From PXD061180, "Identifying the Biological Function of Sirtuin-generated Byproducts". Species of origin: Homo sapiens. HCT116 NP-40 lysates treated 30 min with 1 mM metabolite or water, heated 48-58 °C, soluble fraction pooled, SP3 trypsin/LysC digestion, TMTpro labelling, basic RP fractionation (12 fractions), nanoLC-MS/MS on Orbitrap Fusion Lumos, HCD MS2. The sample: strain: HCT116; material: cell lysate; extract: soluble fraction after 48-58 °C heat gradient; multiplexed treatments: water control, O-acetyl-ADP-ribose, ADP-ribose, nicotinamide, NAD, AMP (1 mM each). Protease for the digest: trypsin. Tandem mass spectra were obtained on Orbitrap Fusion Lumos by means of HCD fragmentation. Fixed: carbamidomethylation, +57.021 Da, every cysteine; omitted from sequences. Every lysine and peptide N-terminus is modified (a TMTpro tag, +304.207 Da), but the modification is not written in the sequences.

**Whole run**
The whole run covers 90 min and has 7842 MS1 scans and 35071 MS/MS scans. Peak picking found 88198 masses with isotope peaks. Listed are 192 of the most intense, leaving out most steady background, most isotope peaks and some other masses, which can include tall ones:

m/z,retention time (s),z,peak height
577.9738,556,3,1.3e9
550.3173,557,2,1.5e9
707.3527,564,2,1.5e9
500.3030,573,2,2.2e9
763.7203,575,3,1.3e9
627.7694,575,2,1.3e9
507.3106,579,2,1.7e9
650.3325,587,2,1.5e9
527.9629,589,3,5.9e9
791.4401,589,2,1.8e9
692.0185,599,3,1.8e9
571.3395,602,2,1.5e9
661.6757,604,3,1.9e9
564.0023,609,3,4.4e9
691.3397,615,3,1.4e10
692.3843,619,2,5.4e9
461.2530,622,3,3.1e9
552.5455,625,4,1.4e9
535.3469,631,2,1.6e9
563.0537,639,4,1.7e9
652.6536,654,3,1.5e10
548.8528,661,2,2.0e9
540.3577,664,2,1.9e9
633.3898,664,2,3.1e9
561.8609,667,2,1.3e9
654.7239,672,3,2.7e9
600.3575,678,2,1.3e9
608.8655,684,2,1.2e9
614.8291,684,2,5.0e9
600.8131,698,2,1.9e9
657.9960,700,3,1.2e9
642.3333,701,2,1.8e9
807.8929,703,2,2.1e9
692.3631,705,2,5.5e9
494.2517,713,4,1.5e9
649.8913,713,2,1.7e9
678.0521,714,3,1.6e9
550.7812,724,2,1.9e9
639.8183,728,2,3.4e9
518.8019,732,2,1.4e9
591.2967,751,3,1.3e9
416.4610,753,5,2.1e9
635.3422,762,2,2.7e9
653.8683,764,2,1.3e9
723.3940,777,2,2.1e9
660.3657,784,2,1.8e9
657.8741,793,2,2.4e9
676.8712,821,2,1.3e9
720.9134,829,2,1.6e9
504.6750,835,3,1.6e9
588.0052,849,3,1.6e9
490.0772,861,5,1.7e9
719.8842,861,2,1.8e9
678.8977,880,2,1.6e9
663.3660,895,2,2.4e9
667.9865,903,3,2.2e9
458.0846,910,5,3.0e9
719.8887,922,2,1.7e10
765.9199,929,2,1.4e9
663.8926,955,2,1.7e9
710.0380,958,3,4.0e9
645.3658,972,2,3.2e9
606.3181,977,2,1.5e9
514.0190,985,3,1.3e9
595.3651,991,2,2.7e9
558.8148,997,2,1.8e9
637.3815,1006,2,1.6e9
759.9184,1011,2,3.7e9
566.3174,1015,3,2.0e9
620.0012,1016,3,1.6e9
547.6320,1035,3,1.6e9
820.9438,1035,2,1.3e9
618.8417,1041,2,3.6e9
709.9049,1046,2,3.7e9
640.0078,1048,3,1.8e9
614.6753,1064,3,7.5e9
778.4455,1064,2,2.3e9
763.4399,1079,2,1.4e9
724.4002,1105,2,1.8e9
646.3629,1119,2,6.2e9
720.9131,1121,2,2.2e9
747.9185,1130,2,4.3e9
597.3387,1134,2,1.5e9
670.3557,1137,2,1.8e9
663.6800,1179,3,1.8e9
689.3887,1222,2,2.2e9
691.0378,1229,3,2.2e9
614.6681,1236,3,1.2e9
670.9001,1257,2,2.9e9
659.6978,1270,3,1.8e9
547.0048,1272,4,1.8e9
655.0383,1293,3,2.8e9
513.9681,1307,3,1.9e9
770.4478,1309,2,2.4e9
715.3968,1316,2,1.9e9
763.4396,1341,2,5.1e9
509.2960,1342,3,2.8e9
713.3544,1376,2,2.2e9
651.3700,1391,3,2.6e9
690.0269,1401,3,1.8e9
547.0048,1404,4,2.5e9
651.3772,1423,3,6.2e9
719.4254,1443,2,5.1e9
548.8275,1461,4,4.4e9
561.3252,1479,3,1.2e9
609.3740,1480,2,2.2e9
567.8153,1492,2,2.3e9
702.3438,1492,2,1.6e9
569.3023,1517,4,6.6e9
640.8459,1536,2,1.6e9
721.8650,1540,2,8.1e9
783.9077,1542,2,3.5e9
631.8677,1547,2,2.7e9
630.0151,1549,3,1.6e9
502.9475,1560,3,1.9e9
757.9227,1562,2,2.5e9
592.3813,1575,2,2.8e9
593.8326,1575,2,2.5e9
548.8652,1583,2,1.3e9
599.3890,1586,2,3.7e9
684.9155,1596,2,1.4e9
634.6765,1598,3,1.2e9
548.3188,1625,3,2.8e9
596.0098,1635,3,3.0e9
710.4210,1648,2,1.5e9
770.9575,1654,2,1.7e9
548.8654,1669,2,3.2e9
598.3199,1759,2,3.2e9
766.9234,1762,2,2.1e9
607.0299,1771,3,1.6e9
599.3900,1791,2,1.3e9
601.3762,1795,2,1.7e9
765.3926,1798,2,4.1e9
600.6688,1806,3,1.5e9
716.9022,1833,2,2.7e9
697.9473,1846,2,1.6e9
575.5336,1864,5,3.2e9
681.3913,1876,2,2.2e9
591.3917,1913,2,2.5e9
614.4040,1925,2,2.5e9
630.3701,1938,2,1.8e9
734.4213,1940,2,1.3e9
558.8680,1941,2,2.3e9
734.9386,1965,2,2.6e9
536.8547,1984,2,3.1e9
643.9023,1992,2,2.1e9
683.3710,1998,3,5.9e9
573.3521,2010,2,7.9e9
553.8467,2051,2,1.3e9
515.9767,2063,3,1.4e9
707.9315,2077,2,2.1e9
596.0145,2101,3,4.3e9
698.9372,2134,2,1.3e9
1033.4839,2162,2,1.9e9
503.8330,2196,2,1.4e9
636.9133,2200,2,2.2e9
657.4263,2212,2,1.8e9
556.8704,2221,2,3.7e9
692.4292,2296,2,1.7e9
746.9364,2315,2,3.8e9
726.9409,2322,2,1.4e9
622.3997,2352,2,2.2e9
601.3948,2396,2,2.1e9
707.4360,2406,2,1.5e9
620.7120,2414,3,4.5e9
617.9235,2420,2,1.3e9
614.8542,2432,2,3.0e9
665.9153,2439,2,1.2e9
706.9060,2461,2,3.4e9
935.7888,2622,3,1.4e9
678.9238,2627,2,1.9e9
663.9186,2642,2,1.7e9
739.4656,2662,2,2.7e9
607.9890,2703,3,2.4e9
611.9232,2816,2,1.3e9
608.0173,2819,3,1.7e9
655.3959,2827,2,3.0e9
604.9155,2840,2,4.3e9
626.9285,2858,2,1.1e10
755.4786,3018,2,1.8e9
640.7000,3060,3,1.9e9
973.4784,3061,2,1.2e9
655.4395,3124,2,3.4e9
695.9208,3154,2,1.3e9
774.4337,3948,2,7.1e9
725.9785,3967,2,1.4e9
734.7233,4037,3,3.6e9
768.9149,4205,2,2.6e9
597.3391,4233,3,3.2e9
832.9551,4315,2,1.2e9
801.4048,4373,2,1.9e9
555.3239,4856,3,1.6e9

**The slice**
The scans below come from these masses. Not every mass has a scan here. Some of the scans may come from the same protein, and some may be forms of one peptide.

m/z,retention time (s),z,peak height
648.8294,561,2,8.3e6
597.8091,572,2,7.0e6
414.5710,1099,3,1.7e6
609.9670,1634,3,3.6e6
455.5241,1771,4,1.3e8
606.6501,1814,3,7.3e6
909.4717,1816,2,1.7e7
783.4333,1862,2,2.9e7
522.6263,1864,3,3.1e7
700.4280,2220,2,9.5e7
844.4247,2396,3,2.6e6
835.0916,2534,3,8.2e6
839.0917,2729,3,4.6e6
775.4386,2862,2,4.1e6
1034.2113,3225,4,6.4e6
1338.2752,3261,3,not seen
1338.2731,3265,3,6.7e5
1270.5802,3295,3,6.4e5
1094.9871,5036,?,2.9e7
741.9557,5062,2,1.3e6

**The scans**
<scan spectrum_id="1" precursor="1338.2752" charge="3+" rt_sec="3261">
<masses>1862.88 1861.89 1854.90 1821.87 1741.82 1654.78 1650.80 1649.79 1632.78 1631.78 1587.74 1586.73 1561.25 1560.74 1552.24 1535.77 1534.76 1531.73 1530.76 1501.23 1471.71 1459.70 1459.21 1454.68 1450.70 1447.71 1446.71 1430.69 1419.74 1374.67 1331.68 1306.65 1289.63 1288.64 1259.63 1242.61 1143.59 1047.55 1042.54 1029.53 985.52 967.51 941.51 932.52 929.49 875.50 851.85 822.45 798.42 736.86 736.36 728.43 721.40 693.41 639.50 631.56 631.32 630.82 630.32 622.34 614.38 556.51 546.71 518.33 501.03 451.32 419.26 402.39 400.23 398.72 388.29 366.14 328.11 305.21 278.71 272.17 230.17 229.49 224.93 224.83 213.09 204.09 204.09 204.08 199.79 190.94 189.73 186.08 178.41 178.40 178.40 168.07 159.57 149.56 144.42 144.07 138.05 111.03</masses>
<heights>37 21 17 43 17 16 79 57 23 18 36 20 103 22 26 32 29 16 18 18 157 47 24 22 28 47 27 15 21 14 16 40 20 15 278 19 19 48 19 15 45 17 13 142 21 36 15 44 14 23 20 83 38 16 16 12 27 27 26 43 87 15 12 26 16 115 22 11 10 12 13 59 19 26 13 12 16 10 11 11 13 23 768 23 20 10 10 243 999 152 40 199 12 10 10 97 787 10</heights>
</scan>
Top hit: N[+1095.3966]VTYGTYLDDPDPDDGFNYK
P(correct): 90%
Assigned peaks:
mz,ion
138.05,oxonium HexNAc fragment
204.09,oxonium HexNAc
1259.63,y8
186.08,oxonium HexNAc-H2O
168.07,oxonium HexNAc-2H2O
1471.71,y10
932.52,y5
451.32,y1
144.07,oxonium HexNAc fragment
614.38,y2
728.43,y3
366.14,oxonium HexHexNAc
1047.55,y6
1447.71,b10 M+1
1459.70,Y0++ M+1
875.50,y4
1587.74,y11 M+1
1446.71,b10
631.32,y8++ M+2
630.82,y8++ M+1
518.33,b2
305.21,whole tag
630.32,y8++
1459.21,Y0++
736.86,y10++ M+1
419.26,b1
1454.68,y10-NH3
1560.74,Y1++
736.36,y10++
1586.73,y11
328.11,internal-DDP
1331.68,b9
1029.53,y6-H2O
213.09,internal-DP

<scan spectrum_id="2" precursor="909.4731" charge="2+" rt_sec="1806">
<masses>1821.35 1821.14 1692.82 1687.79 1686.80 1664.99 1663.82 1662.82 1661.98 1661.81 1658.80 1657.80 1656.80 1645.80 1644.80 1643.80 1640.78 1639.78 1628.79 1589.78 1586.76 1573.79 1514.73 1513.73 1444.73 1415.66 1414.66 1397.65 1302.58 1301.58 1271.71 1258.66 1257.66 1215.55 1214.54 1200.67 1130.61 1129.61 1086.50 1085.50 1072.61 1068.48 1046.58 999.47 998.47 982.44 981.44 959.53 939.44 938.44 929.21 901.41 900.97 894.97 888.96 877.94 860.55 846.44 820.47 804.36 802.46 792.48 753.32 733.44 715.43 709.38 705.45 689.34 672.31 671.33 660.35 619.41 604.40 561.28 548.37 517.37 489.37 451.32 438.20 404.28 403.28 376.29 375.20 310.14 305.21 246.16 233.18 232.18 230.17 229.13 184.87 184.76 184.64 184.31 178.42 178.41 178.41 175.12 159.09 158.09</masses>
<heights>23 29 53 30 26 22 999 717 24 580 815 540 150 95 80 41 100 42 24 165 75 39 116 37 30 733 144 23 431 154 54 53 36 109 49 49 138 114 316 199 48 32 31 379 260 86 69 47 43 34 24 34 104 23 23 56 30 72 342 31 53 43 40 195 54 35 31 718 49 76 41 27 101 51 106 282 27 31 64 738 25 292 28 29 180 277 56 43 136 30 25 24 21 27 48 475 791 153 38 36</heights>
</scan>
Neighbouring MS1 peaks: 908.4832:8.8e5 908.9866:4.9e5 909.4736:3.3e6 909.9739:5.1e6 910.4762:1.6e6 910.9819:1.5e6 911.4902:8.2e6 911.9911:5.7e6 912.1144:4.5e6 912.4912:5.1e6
Top hit: VISESPPDQWEAR
P(correct): 99%
Assigned peaks:
mz,ion
404.28,b1
689.34,y5
820.47,b5
376.29,a1
517.37,b2
246.16,y2
998.47,y8
1085.50,y9
733.44,b4
305.21,whole tag
1301.58,y11
175.12,y1
1414.66,y12
1130.61,b8 M+1
1129.61,b8
604.40,b3
671.33,y5-H2O
981.44,y8-NH3
438.20,internal-PPDQ
715.43,b4-H2O
1258.66,b9 M+1
802.46,b5-H2O
561.28,y4
672.31,y5-NH3
1214.54,y10
792.48,a5
753.32,internal-PPDQWE
159.09,immonium W
1257.66,b9
158.09,y1-NH3
901.41,y7
1068.48,y9-NH3
804.36,y6
705.45,a4
229.13,y2-NH3
310.14,internal-PPD
375.20,y3
489.37,a2

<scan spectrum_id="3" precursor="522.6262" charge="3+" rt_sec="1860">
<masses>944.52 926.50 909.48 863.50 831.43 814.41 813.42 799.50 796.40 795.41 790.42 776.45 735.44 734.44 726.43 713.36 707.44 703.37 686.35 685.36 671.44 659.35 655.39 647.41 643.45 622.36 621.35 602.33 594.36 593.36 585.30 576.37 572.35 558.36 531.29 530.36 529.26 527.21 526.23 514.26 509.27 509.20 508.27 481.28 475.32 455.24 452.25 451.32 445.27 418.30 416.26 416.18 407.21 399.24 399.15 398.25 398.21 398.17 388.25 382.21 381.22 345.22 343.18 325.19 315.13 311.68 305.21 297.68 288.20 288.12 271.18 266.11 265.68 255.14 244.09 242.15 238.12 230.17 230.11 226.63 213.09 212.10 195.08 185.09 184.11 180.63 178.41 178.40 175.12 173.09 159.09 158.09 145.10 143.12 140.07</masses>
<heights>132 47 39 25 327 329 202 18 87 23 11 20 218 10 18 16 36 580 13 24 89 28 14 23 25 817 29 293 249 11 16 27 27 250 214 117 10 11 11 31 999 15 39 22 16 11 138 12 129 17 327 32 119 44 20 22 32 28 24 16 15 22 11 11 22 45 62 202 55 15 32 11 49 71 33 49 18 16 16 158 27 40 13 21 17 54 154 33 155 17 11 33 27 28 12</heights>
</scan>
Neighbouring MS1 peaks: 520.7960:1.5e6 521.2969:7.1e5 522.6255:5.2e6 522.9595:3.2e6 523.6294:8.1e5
Top hit: M[+15.9949]GLIQTADQLR
P(correct): 99%
Assigned peaks:
mz,ion
509.27,b2
622.36,b3
703.37,y6
814.41,y7-NH3
416.26,y3
831.43,y7
602.33,y5
558.36,b3-CH4SO
594.36,a3
735.44,b4
531.29,y4
813.42,y7-H2O
175.12,y1
452.25,b1
944.52,y8
445.27,b2-CH4SO
407.21,y7-H2O++
671.44,b4-CH4SO
305.21,whole tag
288.20,y2
242.15,internal-IQ
926.50,y8-H2O
399.24,y3-NH3
212.10,internal-QT-H2O
707.44,a4
244.09,internal-DQ
158.09,y1-NH3
271.18,y2-NH3
416.18,internal-QTAD
514.26,y4-NH3
145.10,internal-TA-CO
863.50,b5
685.36,y6-H2O
481.28,a2
315.13,internal-ADQ
398.25,y3-H2O
799.50,b5-CH4SO
173.09,internal-TA
230.11,internal-QT
585.30,y5-NH3
288.12,internal-TAD
686.35,y6-NH3
343.18,y6-H2O++

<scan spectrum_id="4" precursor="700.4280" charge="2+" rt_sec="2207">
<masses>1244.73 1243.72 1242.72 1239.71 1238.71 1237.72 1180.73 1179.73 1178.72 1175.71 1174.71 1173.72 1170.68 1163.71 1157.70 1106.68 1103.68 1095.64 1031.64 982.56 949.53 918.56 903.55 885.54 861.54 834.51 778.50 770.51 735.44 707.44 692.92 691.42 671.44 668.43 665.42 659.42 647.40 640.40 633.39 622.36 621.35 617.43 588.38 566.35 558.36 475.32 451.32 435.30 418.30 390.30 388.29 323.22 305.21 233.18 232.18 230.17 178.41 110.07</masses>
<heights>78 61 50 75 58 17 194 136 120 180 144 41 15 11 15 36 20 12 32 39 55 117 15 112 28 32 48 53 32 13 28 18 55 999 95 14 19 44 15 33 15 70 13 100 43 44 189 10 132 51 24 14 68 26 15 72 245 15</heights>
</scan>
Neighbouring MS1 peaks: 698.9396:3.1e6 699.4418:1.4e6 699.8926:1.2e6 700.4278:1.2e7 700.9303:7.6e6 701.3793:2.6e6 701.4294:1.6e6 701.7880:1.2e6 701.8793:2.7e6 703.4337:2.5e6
Top hit: LGM[+15.9949]IVDK
P(correct): 99%
Assigned peaks:
mz,ion
668.43,prec-CH4SO++
451.32,y1
418.30,b1
918.56,y6-CH4SO
885.54,b6-CH4SO
566.35,y2
665.42,y3
305.21,whole tag
671.44,b4-CH4SO
949.53,b6
770.51,b5-CH4SO
390.30,a1
778.50,y4
475.32,b2
558.36,b3-CH4SO
982.56,y6
622.36,b3
735.44,b4
834.51,b5
861.54,y5-CH4SO
647.40,y3-H2O
691.42,prec-H2O++
707.44,a4

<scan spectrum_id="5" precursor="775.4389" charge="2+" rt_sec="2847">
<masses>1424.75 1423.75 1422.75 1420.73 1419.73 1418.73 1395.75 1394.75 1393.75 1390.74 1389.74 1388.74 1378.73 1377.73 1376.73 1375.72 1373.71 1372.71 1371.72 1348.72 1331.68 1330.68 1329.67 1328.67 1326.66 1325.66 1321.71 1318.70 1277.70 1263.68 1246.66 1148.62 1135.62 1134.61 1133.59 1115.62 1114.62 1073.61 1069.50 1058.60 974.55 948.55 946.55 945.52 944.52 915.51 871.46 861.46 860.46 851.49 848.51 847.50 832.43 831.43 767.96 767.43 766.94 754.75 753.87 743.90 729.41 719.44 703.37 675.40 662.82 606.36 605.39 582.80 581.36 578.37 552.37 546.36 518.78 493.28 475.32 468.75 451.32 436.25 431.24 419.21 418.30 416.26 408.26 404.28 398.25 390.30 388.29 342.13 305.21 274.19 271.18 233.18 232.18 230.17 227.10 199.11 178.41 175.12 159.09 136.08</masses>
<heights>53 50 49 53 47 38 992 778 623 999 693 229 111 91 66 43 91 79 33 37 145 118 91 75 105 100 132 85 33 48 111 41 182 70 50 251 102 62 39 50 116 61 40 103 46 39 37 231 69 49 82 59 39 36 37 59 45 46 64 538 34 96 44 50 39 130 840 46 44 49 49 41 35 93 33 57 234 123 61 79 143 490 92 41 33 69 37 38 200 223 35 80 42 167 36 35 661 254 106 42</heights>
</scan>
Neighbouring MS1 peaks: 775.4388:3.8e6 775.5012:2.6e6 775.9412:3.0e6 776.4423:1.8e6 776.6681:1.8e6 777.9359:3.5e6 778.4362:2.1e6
Against scan 3, the neutral mass is about 15.99 Da lighter. The peaks in common include that scan's y1, y3, y6, y7 and y8. Shifted by that mass: that scan's b1 to 436.25, b2 to 493.28, b3 to 606.36, b4 to 719.44, b5 to 847.50.
Top hit: MGLIQTADQLR
P(correct): 90%
Assigned peaks:
mz,ion
416.26,y3
175.12,y1
305.21,whole tag
606.36,b3
436.25,b1
1114.62,y10
719.44,b4
493.28,b2
408.26,a1
1134.61,b8
948.55,b6
847.50,b5
578.37,a3
944.52,y8
703.37,y6
831.43,y7
271.18,y2-NH3
398.25,y3-H2O

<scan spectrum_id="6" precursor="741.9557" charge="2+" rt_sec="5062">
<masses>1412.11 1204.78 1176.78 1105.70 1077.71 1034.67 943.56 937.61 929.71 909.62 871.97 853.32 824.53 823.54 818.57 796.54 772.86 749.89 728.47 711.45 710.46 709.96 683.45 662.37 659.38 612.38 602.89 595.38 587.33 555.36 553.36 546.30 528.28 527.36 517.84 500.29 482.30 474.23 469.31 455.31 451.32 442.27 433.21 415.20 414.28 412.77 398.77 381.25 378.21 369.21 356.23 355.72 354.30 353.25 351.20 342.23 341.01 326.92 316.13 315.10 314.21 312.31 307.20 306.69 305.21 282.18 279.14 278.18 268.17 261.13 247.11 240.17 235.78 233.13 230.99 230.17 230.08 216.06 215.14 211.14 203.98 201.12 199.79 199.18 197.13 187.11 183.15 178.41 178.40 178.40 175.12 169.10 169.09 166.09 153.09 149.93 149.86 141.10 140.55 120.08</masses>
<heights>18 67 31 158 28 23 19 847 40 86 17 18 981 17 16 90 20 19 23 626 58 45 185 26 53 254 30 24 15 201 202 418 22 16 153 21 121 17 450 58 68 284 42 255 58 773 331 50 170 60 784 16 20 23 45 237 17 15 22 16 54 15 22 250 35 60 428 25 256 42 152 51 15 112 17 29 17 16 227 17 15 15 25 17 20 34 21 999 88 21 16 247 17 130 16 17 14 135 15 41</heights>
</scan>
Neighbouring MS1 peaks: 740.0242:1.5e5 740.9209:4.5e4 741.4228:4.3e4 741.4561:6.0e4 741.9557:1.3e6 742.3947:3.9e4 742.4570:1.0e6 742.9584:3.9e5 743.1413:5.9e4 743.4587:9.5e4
Top hit: HLGVILPAVM[+15.9949]L
P(correct): 99%
Assigned peaks:
mz,ion
824.53,b5
937.61,b6
412.77,b5++
711.45,b4
469.31,b6++
279.14,y2
546.30,y5
442.27,b1
268.17,internal-PAV
415.20,internal-PAVM[+15.9949]
612.38,b3
169.10,internal-PA
215.14,y2-CH4SO
553.36,b8++
555.36,b2
683.45,a4
378.21,y3
1105.70,b8
517.84,b7++
247.11,internal-VM[+15.9949]
141.10,internal-PA-CO
482.30,y5-CH4SO
796.54,a5
909.62,a6
1204.78,b9
282.18,internal-LPA
710.46,prec-CH4SO++ M+1
414.28,a1
314.21,y3-CH4SO
659.38,y6
381.25,internal-LPAV
709.96,prec-CH4SO++
261.13,y2-H2O
305.21,whole tag
1176.78,a9
602.89,b9++
1077.71,a8
595.38,y6-CH4SO
1034.67,b7
183.15,internal-LP-CO
211.14,internal-LP
527.36,a2

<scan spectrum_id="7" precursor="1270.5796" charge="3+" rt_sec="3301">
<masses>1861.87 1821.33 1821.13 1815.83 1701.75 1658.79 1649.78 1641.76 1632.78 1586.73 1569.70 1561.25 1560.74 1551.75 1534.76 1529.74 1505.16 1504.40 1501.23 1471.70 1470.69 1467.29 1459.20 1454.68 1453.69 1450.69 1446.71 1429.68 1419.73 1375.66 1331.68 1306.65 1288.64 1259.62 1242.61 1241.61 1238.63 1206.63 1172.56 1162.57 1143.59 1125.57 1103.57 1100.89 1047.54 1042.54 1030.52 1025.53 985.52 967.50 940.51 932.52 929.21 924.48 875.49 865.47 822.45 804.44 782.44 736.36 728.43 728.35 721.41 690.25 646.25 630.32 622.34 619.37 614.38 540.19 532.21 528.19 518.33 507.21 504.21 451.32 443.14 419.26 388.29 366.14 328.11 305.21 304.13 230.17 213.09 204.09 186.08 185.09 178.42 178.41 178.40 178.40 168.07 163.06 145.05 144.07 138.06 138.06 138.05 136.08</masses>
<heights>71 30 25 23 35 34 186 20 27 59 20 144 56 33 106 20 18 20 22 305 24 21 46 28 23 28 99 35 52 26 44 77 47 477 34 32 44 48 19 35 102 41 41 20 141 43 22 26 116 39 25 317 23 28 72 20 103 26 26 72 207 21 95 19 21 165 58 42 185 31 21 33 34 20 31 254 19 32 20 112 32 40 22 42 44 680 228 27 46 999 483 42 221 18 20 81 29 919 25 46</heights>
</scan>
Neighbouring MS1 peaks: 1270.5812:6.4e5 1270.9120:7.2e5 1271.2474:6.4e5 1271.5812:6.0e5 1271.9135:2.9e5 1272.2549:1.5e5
Top hit: N[+892.3172]VTYGTYLDDPDPDDGFNYK
P(correct): 90%
Assigned peaks:
mz,ion
138.06,oxonium HexNAc fragment
204.09,oxonium HexNAc
1259.62,y8
932.52,y5
1471.70,y10
451.32,y1
186.08,oxonium HexNAc-H2O
168.07,oxonium HexNAc-2H2O
728.43,y3
614.38,y2
630.32,y8++
1561.25,Y1++ M+1
1047.54,y6
366.14,oxonium HexHexNAc
1446.71,b10
144.07,oxonium HexNAc fragment
875.49,y4
736.36,y10++
1586.73,y11
1560.74,Y1++
136.08,immonium Y
1459.20,Y0++
213.09,internal-DP
1331.68,b9
619.37,b3
1103.57,b7
305.21,whole tag
1429.68,b10-NH3
1162.57,y7
1701.75,y12
1658.79,b12
518.33,b2
1242.61,y8-NH3
528.19,oxonium Hex2HexNAc
419.26,b1
1241.61,y8-H2O
328.11,internal-DDP
540.19,internal-PDPDD
1454.68,y10-NH3
185.09,internal-DP-CO
782.44,b4
940.51,b6
1453.69,y10-H2O
1030.52,y6-NH3
646.25,internal-PDDGFN
532.21,internal-PDDGF
1569.70,y11-NH3
507.21,internal-YLDD
1641.76,b12-NH3
443.14,internal-DDPD

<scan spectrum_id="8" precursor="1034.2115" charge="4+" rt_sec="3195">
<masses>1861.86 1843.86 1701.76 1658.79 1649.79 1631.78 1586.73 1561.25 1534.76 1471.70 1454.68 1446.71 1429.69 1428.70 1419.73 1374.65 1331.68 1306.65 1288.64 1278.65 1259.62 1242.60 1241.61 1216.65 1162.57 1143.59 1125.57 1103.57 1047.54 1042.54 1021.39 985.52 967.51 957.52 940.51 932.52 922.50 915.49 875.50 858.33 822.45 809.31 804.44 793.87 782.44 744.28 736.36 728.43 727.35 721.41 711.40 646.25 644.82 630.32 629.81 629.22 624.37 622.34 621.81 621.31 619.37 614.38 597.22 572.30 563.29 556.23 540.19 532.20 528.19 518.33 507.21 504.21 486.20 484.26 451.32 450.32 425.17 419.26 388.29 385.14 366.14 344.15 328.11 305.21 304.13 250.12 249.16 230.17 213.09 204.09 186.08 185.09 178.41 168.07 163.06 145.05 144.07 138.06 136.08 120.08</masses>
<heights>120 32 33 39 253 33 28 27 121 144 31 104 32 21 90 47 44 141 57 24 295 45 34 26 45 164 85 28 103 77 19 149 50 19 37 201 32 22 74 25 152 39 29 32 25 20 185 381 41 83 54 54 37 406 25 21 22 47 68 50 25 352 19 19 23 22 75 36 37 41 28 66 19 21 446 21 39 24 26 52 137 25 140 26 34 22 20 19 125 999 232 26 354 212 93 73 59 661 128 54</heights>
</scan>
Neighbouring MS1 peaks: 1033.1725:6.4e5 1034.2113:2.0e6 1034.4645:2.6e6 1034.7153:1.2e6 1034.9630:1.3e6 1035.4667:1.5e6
Top hit: unknown

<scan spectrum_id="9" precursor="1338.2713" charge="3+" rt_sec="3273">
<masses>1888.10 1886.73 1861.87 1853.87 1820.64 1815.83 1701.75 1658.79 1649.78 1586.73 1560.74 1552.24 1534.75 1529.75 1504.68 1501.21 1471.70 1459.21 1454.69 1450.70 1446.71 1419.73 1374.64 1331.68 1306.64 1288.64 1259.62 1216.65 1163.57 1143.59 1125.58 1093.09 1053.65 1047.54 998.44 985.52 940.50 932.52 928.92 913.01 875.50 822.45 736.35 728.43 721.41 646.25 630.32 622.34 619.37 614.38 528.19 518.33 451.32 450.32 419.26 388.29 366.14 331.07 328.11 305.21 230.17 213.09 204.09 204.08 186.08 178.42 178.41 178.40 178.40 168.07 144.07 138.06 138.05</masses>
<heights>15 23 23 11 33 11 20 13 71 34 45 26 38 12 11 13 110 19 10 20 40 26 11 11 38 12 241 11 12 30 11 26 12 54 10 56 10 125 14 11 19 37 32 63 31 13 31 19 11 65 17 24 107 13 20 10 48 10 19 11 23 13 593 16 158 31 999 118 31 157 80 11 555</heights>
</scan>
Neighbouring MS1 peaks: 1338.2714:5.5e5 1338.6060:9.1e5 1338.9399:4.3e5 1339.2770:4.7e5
Top hit: N[+1095.3966]VTYGTYLDDPDPDDGFNYK
P(correct): 90%
Assigned peaks:
mz,ion
204.09,oxonium HexNAc
138.05,oxonium HexNAc fragment
1259.62,y8
186.08,oxonium HexNAc-H2O
168.07,oxonium HexNAc-2H2O
932.52,y5
1471.70,y10
451.32,y1
144.07,oxonium HexNAc fragment
614.38,y2
728.43,y3
1047.54,y6
366.14,oxonium HexHexNAc
1560.74,Y1++
1446.71,b10
1586.73,y11
736.35,y10++
630.32,y8++
518.33,b2
419.26,b1
1701.75,y12
1459.21,Y0++
328.11,internal-DDP
875.50,y4
528.19,oxonium Hex2HexNAc
646.25,internal-PDDGFN
213.09,internal-DP
1658.79,b12
1216.65,b8
619.37,b3
1331.68,b9
1374.64,y9
305.21,whole tag
940.50,b6
1454.69,y10-NH3

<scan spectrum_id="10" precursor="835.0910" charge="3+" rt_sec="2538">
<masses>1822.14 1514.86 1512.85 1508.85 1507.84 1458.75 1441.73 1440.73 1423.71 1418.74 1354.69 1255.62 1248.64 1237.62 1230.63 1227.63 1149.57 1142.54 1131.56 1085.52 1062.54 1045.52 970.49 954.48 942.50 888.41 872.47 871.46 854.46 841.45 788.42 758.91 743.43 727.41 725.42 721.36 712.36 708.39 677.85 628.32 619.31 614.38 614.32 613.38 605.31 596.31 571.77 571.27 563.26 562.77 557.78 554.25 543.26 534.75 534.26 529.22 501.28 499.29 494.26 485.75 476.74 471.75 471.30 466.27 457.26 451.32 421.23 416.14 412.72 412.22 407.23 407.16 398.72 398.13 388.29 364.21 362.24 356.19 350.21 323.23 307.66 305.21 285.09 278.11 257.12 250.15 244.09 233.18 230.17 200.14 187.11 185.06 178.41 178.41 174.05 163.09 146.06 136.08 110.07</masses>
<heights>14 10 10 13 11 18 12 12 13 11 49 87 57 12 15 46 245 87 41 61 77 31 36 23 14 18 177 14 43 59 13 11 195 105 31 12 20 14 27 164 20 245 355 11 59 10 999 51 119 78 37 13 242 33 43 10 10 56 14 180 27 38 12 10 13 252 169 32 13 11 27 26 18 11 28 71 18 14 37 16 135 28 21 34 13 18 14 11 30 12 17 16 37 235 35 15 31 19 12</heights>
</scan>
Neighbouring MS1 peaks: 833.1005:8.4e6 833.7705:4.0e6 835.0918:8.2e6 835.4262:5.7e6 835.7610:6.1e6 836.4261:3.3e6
Top hit: GHDLNEDGLVSW[+3.9949]EEYK
P(correct): 90%
Assigned peaks:
mz,ion
571.77,b8++
614.32,b3
451.32,y1
614.38,y2
1149.57,y6
543.26,b7++
743.43,y3
485.75,b6++
872.47,y4
421.23,b5++
628.32,b9++
307.66,b3++
563.26,b8-NH3++
727.41,b4
1255.62,b9
1142.54,b8
562.77,b8-H2O++
1062.54,y5
364.21,b4++
1085.52,b7
841.45,b5
1248.64,y7
499.29,b2
1354.69,b10
1227.63,a9
854.46,y4-H2O
534.26,b7-H2O++
1131.56,y6-H2O
970.49,b6
278.11,internal-SW[+3.9949]
534.75,b7-NH3++
416.14,internal-NEDG
725.42,y3-H2O
1045.52,y5-NH3
305.21,whole tag
476.74,b6-H2O++
677.85,b10++
407.16,internal-SW[+3.9949]E
712.36,b11-H2O++
619.31,b9-H2O++
136.08,immonium Y
362.24,b1
250.15,b2++
187.11,internal-VS
1230.63,y7-H2O
942.50,a6
244.09,internal-NE
1423.71,b11-H2O
412.72,b5-NH3++
1441.73,b11
471.30,a2
721.36,b11++
1237.62,b9-H2O
110.07,immonium H
1418.74,y9
412.22,b5-H2O++
596.31,b3-H2O

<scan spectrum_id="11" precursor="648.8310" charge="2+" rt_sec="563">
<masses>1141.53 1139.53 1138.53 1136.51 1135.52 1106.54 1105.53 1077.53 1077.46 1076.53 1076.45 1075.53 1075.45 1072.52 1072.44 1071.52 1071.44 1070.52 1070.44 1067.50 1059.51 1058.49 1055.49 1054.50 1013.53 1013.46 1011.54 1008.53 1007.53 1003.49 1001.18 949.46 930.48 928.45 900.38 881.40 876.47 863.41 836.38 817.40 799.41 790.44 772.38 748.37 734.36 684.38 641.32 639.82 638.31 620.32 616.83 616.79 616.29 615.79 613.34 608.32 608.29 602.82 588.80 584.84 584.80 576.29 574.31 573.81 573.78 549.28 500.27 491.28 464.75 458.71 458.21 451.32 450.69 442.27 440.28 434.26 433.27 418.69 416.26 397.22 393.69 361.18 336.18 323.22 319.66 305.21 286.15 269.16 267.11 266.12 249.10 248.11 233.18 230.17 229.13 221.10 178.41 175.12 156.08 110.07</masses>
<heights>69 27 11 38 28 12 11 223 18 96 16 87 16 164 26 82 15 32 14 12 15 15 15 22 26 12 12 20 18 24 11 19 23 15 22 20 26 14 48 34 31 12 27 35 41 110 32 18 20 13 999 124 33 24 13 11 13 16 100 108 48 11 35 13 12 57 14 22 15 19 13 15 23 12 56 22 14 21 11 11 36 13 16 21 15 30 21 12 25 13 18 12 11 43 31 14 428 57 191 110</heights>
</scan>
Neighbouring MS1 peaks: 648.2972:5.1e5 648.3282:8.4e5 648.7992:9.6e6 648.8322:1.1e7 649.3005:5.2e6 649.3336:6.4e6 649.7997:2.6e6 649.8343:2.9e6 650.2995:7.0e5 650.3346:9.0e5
Top hit: EDAGGM[+15.9949]IQR
P(correct): 90%
Assigned peaks:
mz,ion
616.83,prec-CH4SO++
684.38,y7-CH4SO
175.12,y1
549.28,b2
734.36,b5
748.37,y7
817.40,b6-CH4SO
799.41,y8-CH4SO
305.21,whole tag
930.48,b7-CH4SO
434.26,b1
286.15,y2-NH3
881.40,b6
639.82,prec-H2O++
863.41,y8
620.32,b3
613.34,y6-CH4SO
416.26,y3

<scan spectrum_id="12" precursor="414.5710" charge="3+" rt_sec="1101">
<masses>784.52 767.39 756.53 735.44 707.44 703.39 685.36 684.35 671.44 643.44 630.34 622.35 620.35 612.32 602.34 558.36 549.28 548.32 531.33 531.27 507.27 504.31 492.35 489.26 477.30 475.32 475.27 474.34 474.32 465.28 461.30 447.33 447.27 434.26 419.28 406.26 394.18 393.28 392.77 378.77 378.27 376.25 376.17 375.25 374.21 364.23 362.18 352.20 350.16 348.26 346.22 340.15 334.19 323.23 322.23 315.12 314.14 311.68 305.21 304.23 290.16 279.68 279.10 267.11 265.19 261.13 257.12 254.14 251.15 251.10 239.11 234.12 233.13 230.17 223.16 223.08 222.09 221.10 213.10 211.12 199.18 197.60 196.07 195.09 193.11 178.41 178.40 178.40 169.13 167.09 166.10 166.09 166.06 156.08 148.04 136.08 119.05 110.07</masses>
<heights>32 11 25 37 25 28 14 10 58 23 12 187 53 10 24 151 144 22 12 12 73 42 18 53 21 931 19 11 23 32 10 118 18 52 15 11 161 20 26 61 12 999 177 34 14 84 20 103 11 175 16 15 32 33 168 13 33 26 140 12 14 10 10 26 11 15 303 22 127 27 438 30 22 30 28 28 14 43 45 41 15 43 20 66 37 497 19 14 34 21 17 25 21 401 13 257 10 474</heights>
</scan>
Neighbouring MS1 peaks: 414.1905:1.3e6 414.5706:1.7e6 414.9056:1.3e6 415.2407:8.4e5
Top hit: AVM[+15.9949]LLHTH
P(correct): 99%
Assigned peaks:
mz,ion
376.25,b1
475.32,b2
110.07,immonium H
239.11,y2-H2O
156.08,y1
257.12,y2
622.35,b3
376.17,y3-H2O
348.26,a1
394.18,y3
558.36,b3-CH4SO
305.21,whole tag
251.15,internal-LH
447.33,a2
352.20,internal-LHT
364.23,internal-LLH
507.27,y4
671.44,b4-CH4SO
620.35,y5
489.26,y4-H2O
197.60,y3++
735.44,b4
784.52,b5-CH4SO
465.28,internal-LLHT
334.19,internal-LHT-H2O
703.39,y6-CH4SO
223.16,internal-LH-CO
707.44,a4
602.34,y5-H2O
254.14,y4++
233.13,internal-M[+15.9949]L-CO
261.13,internal-M[+15.9949]L
374.21,internal-M[+15.9949]LL
767.39,y6

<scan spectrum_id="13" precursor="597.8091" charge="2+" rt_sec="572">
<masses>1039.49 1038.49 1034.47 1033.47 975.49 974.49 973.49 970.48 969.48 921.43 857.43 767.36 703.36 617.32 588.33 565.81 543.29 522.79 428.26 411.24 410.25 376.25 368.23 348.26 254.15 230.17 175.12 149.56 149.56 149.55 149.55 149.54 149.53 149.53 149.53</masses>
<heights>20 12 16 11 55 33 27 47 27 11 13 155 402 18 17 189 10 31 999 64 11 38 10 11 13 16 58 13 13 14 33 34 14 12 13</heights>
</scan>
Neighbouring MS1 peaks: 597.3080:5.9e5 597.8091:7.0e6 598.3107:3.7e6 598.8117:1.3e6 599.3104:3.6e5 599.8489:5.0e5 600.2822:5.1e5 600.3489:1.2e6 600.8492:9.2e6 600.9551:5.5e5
Top hit: AM[+15.9949]EDPGVR
P(correct): 99%
Assigned peaks:
mz,ion
428.26,y4
703.36,b4-CH4SO
565.81,prec-CH4SO++
767.36,b4
411.24,y4-NH3
175.12,y1
376.25,b1
588.33,b3-CH4SO
254.15,internal-PGV
857.43,b6-CH4SO
348.26,a1
921.43,b6
410.25,y4-H2O
543.29,y5

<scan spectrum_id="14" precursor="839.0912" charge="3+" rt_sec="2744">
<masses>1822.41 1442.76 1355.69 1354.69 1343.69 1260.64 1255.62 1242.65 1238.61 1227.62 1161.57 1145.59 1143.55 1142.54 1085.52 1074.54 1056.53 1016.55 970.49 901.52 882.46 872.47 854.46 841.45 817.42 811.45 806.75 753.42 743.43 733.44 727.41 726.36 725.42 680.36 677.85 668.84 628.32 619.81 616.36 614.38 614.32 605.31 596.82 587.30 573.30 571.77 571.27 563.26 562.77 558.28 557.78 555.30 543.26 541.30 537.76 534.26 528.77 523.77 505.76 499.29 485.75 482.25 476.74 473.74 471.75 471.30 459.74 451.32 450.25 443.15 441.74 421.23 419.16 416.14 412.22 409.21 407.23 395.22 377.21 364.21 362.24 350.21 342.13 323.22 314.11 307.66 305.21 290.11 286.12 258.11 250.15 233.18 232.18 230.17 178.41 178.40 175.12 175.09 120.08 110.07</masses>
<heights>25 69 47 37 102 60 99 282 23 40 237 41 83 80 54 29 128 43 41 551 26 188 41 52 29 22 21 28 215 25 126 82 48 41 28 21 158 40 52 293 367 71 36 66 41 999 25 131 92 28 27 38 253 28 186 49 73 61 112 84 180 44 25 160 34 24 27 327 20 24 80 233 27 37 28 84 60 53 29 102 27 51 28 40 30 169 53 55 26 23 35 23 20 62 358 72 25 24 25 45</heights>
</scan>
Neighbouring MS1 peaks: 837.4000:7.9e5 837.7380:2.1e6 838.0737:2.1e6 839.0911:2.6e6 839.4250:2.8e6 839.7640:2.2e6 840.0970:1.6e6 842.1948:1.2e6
Relative to scan 10, the neutral mass is about 12.00 Da heavier. Shared peaks include scan 10's b9, b9++, b10, b10++, y1, y2, y3 and y4. Moved by the same mass: that scan's y5 to 1074.54, y6 to 1161.57, y7 to 1260.64.
Top hit: GHDLNEDGLVSW[+15.9949]EEYK
P(correct): 90%
Assigned peaks:
mz,ion
571.77,b8++
614.32,b3
451.32,y1
614.38,y2
543.26,b7++
1161.57,y6
421.23,b5++
743.43,y3
872.47,y4
485.75,b6++
307.66,b3++
628.32,b9++
563.26,b8-NH3++
1056.53,y5-H2O
727.41,b4
364.21,b4++
1255.62,b9
562.77,b8-H2O++
499.29,b2
1143.55,b8 M+1
1142.54,b8
528.77,y5-H2O++
1260.64,y7
290.11,internal-SW[+15.9949]
1085.52,b7
305.21,whole tag
841.45,b5
534.26,b7-H2O++
725.42,y3-H2O
1355.69,b10 M+1
110.07,immonium H
854.46,y4-H2O
970.49,b6
1227.62,a9
619.81,b9-NH3++
1354.69,b10
416.14,internal-NEDG
250.15,b2++
1074.54,y5
412.22,b5-H2O++
677.85,b10++
419.16,internal-SW[+15.9949]E
362.24,b1
476.74,b6-H2O++
471.30,a2
668.84,b10-H2O++

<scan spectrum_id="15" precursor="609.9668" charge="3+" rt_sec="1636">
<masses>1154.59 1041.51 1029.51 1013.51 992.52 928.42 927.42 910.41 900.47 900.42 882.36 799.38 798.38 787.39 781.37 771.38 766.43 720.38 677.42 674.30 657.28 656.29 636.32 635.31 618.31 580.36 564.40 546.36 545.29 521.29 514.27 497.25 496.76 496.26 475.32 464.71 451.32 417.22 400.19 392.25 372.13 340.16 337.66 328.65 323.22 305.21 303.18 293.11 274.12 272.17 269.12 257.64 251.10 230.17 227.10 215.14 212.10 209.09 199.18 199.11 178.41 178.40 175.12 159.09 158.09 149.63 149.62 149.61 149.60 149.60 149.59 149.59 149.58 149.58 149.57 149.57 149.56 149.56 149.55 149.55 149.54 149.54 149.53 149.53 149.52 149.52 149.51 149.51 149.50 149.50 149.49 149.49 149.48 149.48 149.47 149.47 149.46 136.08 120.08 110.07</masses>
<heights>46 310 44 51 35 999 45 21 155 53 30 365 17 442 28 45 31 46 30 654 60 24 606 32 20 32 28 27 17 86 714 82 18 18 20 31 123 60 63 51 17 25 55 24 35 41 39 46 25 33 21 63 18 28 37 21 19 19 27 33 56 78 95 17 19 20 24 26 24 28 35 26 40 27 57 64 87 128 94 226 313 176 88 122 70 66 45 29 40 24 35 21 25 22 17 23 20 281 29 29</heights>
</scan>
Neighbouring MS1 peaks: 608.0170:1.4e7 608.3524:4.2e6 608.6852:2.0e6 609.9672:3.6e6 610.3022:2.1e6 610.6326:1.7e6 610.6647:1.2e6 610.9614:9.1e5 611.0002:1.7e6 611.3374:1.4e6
Top hit: SEDYELLCPNGAR
P(correct): 99%
Assigned peaks:
mz,ion
928.42,b5
514.27,y5
674.30,y6
636.32,b3
787.39,y7
799.38,b4
1041.51,b6
136.08,immonium Y
900.47,y8
175.12,y1
521.29,b2
497.25,y5-NH3
400.19,y4-NH3
257.64,y5++
657.28,y6-NH3
417.22,y4
337.66,y6++
900.42,a5
392.25,b1
1013.51,a6
293.11,internal-YE
1154.59,b7
771.38,a4
1029.51,y9
305.21,whole tag
303.18,y3
781.37,b4-H2O
340.16,internal-PNGA
274.12,internal-LC
269.12,internal-PNG
910.41,b5-H2O
618.31,b3-H2O
212.10,internal-PN
158.09,y1-NH3
372.13,internal-CPN

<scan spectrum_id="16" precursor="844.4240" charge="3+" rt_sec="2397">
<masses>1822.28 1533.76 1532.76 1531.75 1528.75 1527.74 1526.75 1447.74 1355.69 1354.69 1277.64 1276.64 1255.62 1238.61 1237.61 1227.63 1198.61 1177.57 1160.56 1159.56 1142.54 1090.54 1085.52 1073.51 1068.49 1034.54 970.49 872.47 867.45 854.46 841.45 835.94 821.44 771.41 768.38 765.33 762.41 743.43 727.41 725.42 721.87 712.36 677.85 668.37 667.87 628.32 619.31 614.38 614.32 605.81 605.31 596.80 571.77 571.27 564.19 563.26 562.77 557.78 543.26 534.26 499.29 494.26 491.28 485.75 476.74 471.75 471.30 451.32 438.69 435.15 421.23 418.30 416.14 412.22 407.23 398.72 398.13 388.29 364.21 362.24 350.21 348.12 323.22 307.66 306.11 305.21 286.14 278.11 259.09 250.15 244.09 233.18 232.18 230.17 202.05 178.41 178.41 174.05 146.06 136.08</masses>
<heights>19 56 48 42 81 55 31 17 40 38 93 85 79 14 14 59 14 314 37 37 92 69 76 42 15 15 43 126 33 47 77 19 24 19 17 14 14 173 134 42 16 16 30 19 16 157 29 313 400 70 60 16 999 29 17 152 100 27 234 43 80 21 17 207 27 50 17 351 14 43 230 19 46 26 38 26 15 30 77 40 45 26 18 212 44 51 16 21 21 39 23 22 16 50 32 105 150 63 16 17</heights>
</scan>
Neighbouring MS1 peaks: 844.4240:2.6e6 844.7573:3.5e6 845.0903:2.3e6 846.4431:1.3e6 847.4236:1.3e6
Against scan 14, this peptide measures about 16.00 Da heavier. Shared peaks include scan 14's b9, b9++, b10, b10++, y1, y2, y3 and y4. Moved by the same mass: that scan's y5 to 1090.54, y6 to 1177.57, y7 to 1276.64.
Top hit: GHDLNEDGLVSW[+31.9898]EEYK
P(correct): 90%
Assigned peaks:
mz,ion
571.77,b8++
614.32,b3
451.32,y1
1177.57,y6
614.38,y2
543.26,b7++
421.23,b5++
307.66,b3++
485.75,b6++
743.43,y3
628.32,b9++
563.26,b8-NH3++
727.41,b4
872.47,y4
562.77,b8-H2O++
1277.64,y7 M+1
1142.54,b8
1276.64,y7
499.29,b2
1255.62,b9
841.45,b5
364.21,b4++
1085.52,b7
1090.54,y5
1227.63,a9
305.21,whole tag
854.46,y4-H2O
416.14,internal-NEDG
306.11,internal-SW[+31.9898]
534.26,b7-H2O++
970.49,b6
435.15,internal-SW[+31.9898]E
1073.51,y5-NH3
725.42,y3-H2O
362.24,b1
1355.69,b10 M+1
250.15,b2++
1354.69,b10
1160.56,y6-H2O M+1
1159.56,y6-H2O
677.85,b10++
619.31,b9-H2O++
476.74,b6-H2O++
412.22,b5-H2O++
348.12,internal-W[+31.9898]E
244.09,internal-NE
259.09,internal-EE
278.11,internal-SW[+31.9898]-CO
136.08,immonium Y
471.30,a2
564.19,internal-SW[+31.9898]EE
286.14,internal-DGL
712.36,b11-H2O++
1068.49,b7-NH3
1238.61,b9-NH3
1237.61,b9-H2O

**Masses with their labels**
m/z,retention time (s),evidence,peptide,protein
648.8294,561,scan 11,EDAGGM[+15.9949]IQR,GCN1
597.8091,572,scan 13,AM[+15.9949]EDPGVR,GCN1
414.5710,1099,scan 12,AVM[+15.9949]LLHTH,GCN1
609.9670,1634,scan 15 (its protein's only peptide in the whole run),SEDYELLCPNGAR,MELTF (rests on one peptide)
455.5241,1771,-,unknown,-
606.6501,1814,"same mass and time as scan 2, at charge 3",VISESPPDQWEAR,GCN1
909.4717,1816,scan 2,VISESPPDQWEAR,GCN1
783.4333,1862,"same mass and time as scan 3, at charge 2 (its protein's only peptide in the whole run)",M[+15.9949]GLIQTADQLR,PTPN1 (rests on one peptide)
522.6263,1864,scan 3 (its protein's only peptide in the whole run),M[+15.9949]GLIQTADQLR,PTPN1 (rests on one peptide)
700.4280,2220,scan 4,LGM[+15.9949]IVDK,a variant or close relative of CALU
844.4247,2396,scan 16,GHDLNEDGLVSW[+31.9898]EEYK,CALU
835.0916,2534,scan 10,GHDLNEDGLVSW[+3.9949]EEYK,CALU
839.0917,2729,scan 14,GHDLNEDGLVSW[+15.9949]EEYK,CALU
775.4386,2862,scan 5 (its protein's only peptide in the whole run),MGLIQTADQLR,PTPN1 (rests on one peptide)
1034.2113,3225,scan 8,unknown,-
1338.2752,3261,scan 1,N[+1095.3966]VTYGTYLDDPDPDDGFNYK,a variant or close relative of CALU
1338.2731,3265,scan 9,N[+1095.3966]VTYGTYLDDPDPDDGFNYK,a variant or close relative of CALU
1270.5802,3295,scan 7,N[+892.3172]VTYGTYLDDPDPDDGFNYK,a variant or close relative of CALU
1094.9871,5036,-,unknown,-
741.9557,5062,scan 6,HLGVILPAVM[+15.9949]L,GCN1

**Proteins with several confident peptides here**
- Scans 1, 4, 7, 9, 10, 14 and 16: 3 peptides of Calumenin (CALU, O43852) or of its close relatives.
- Scans 2, 6, 11, 12 and 13: 5 peptides of Stalled ribosome sensor GCN1 (GCN1, Q92616). These scans cover residues 950-957, 1222-1234, 1372-1380, 2108-2118 and 2394-2401 of its 2671 residues.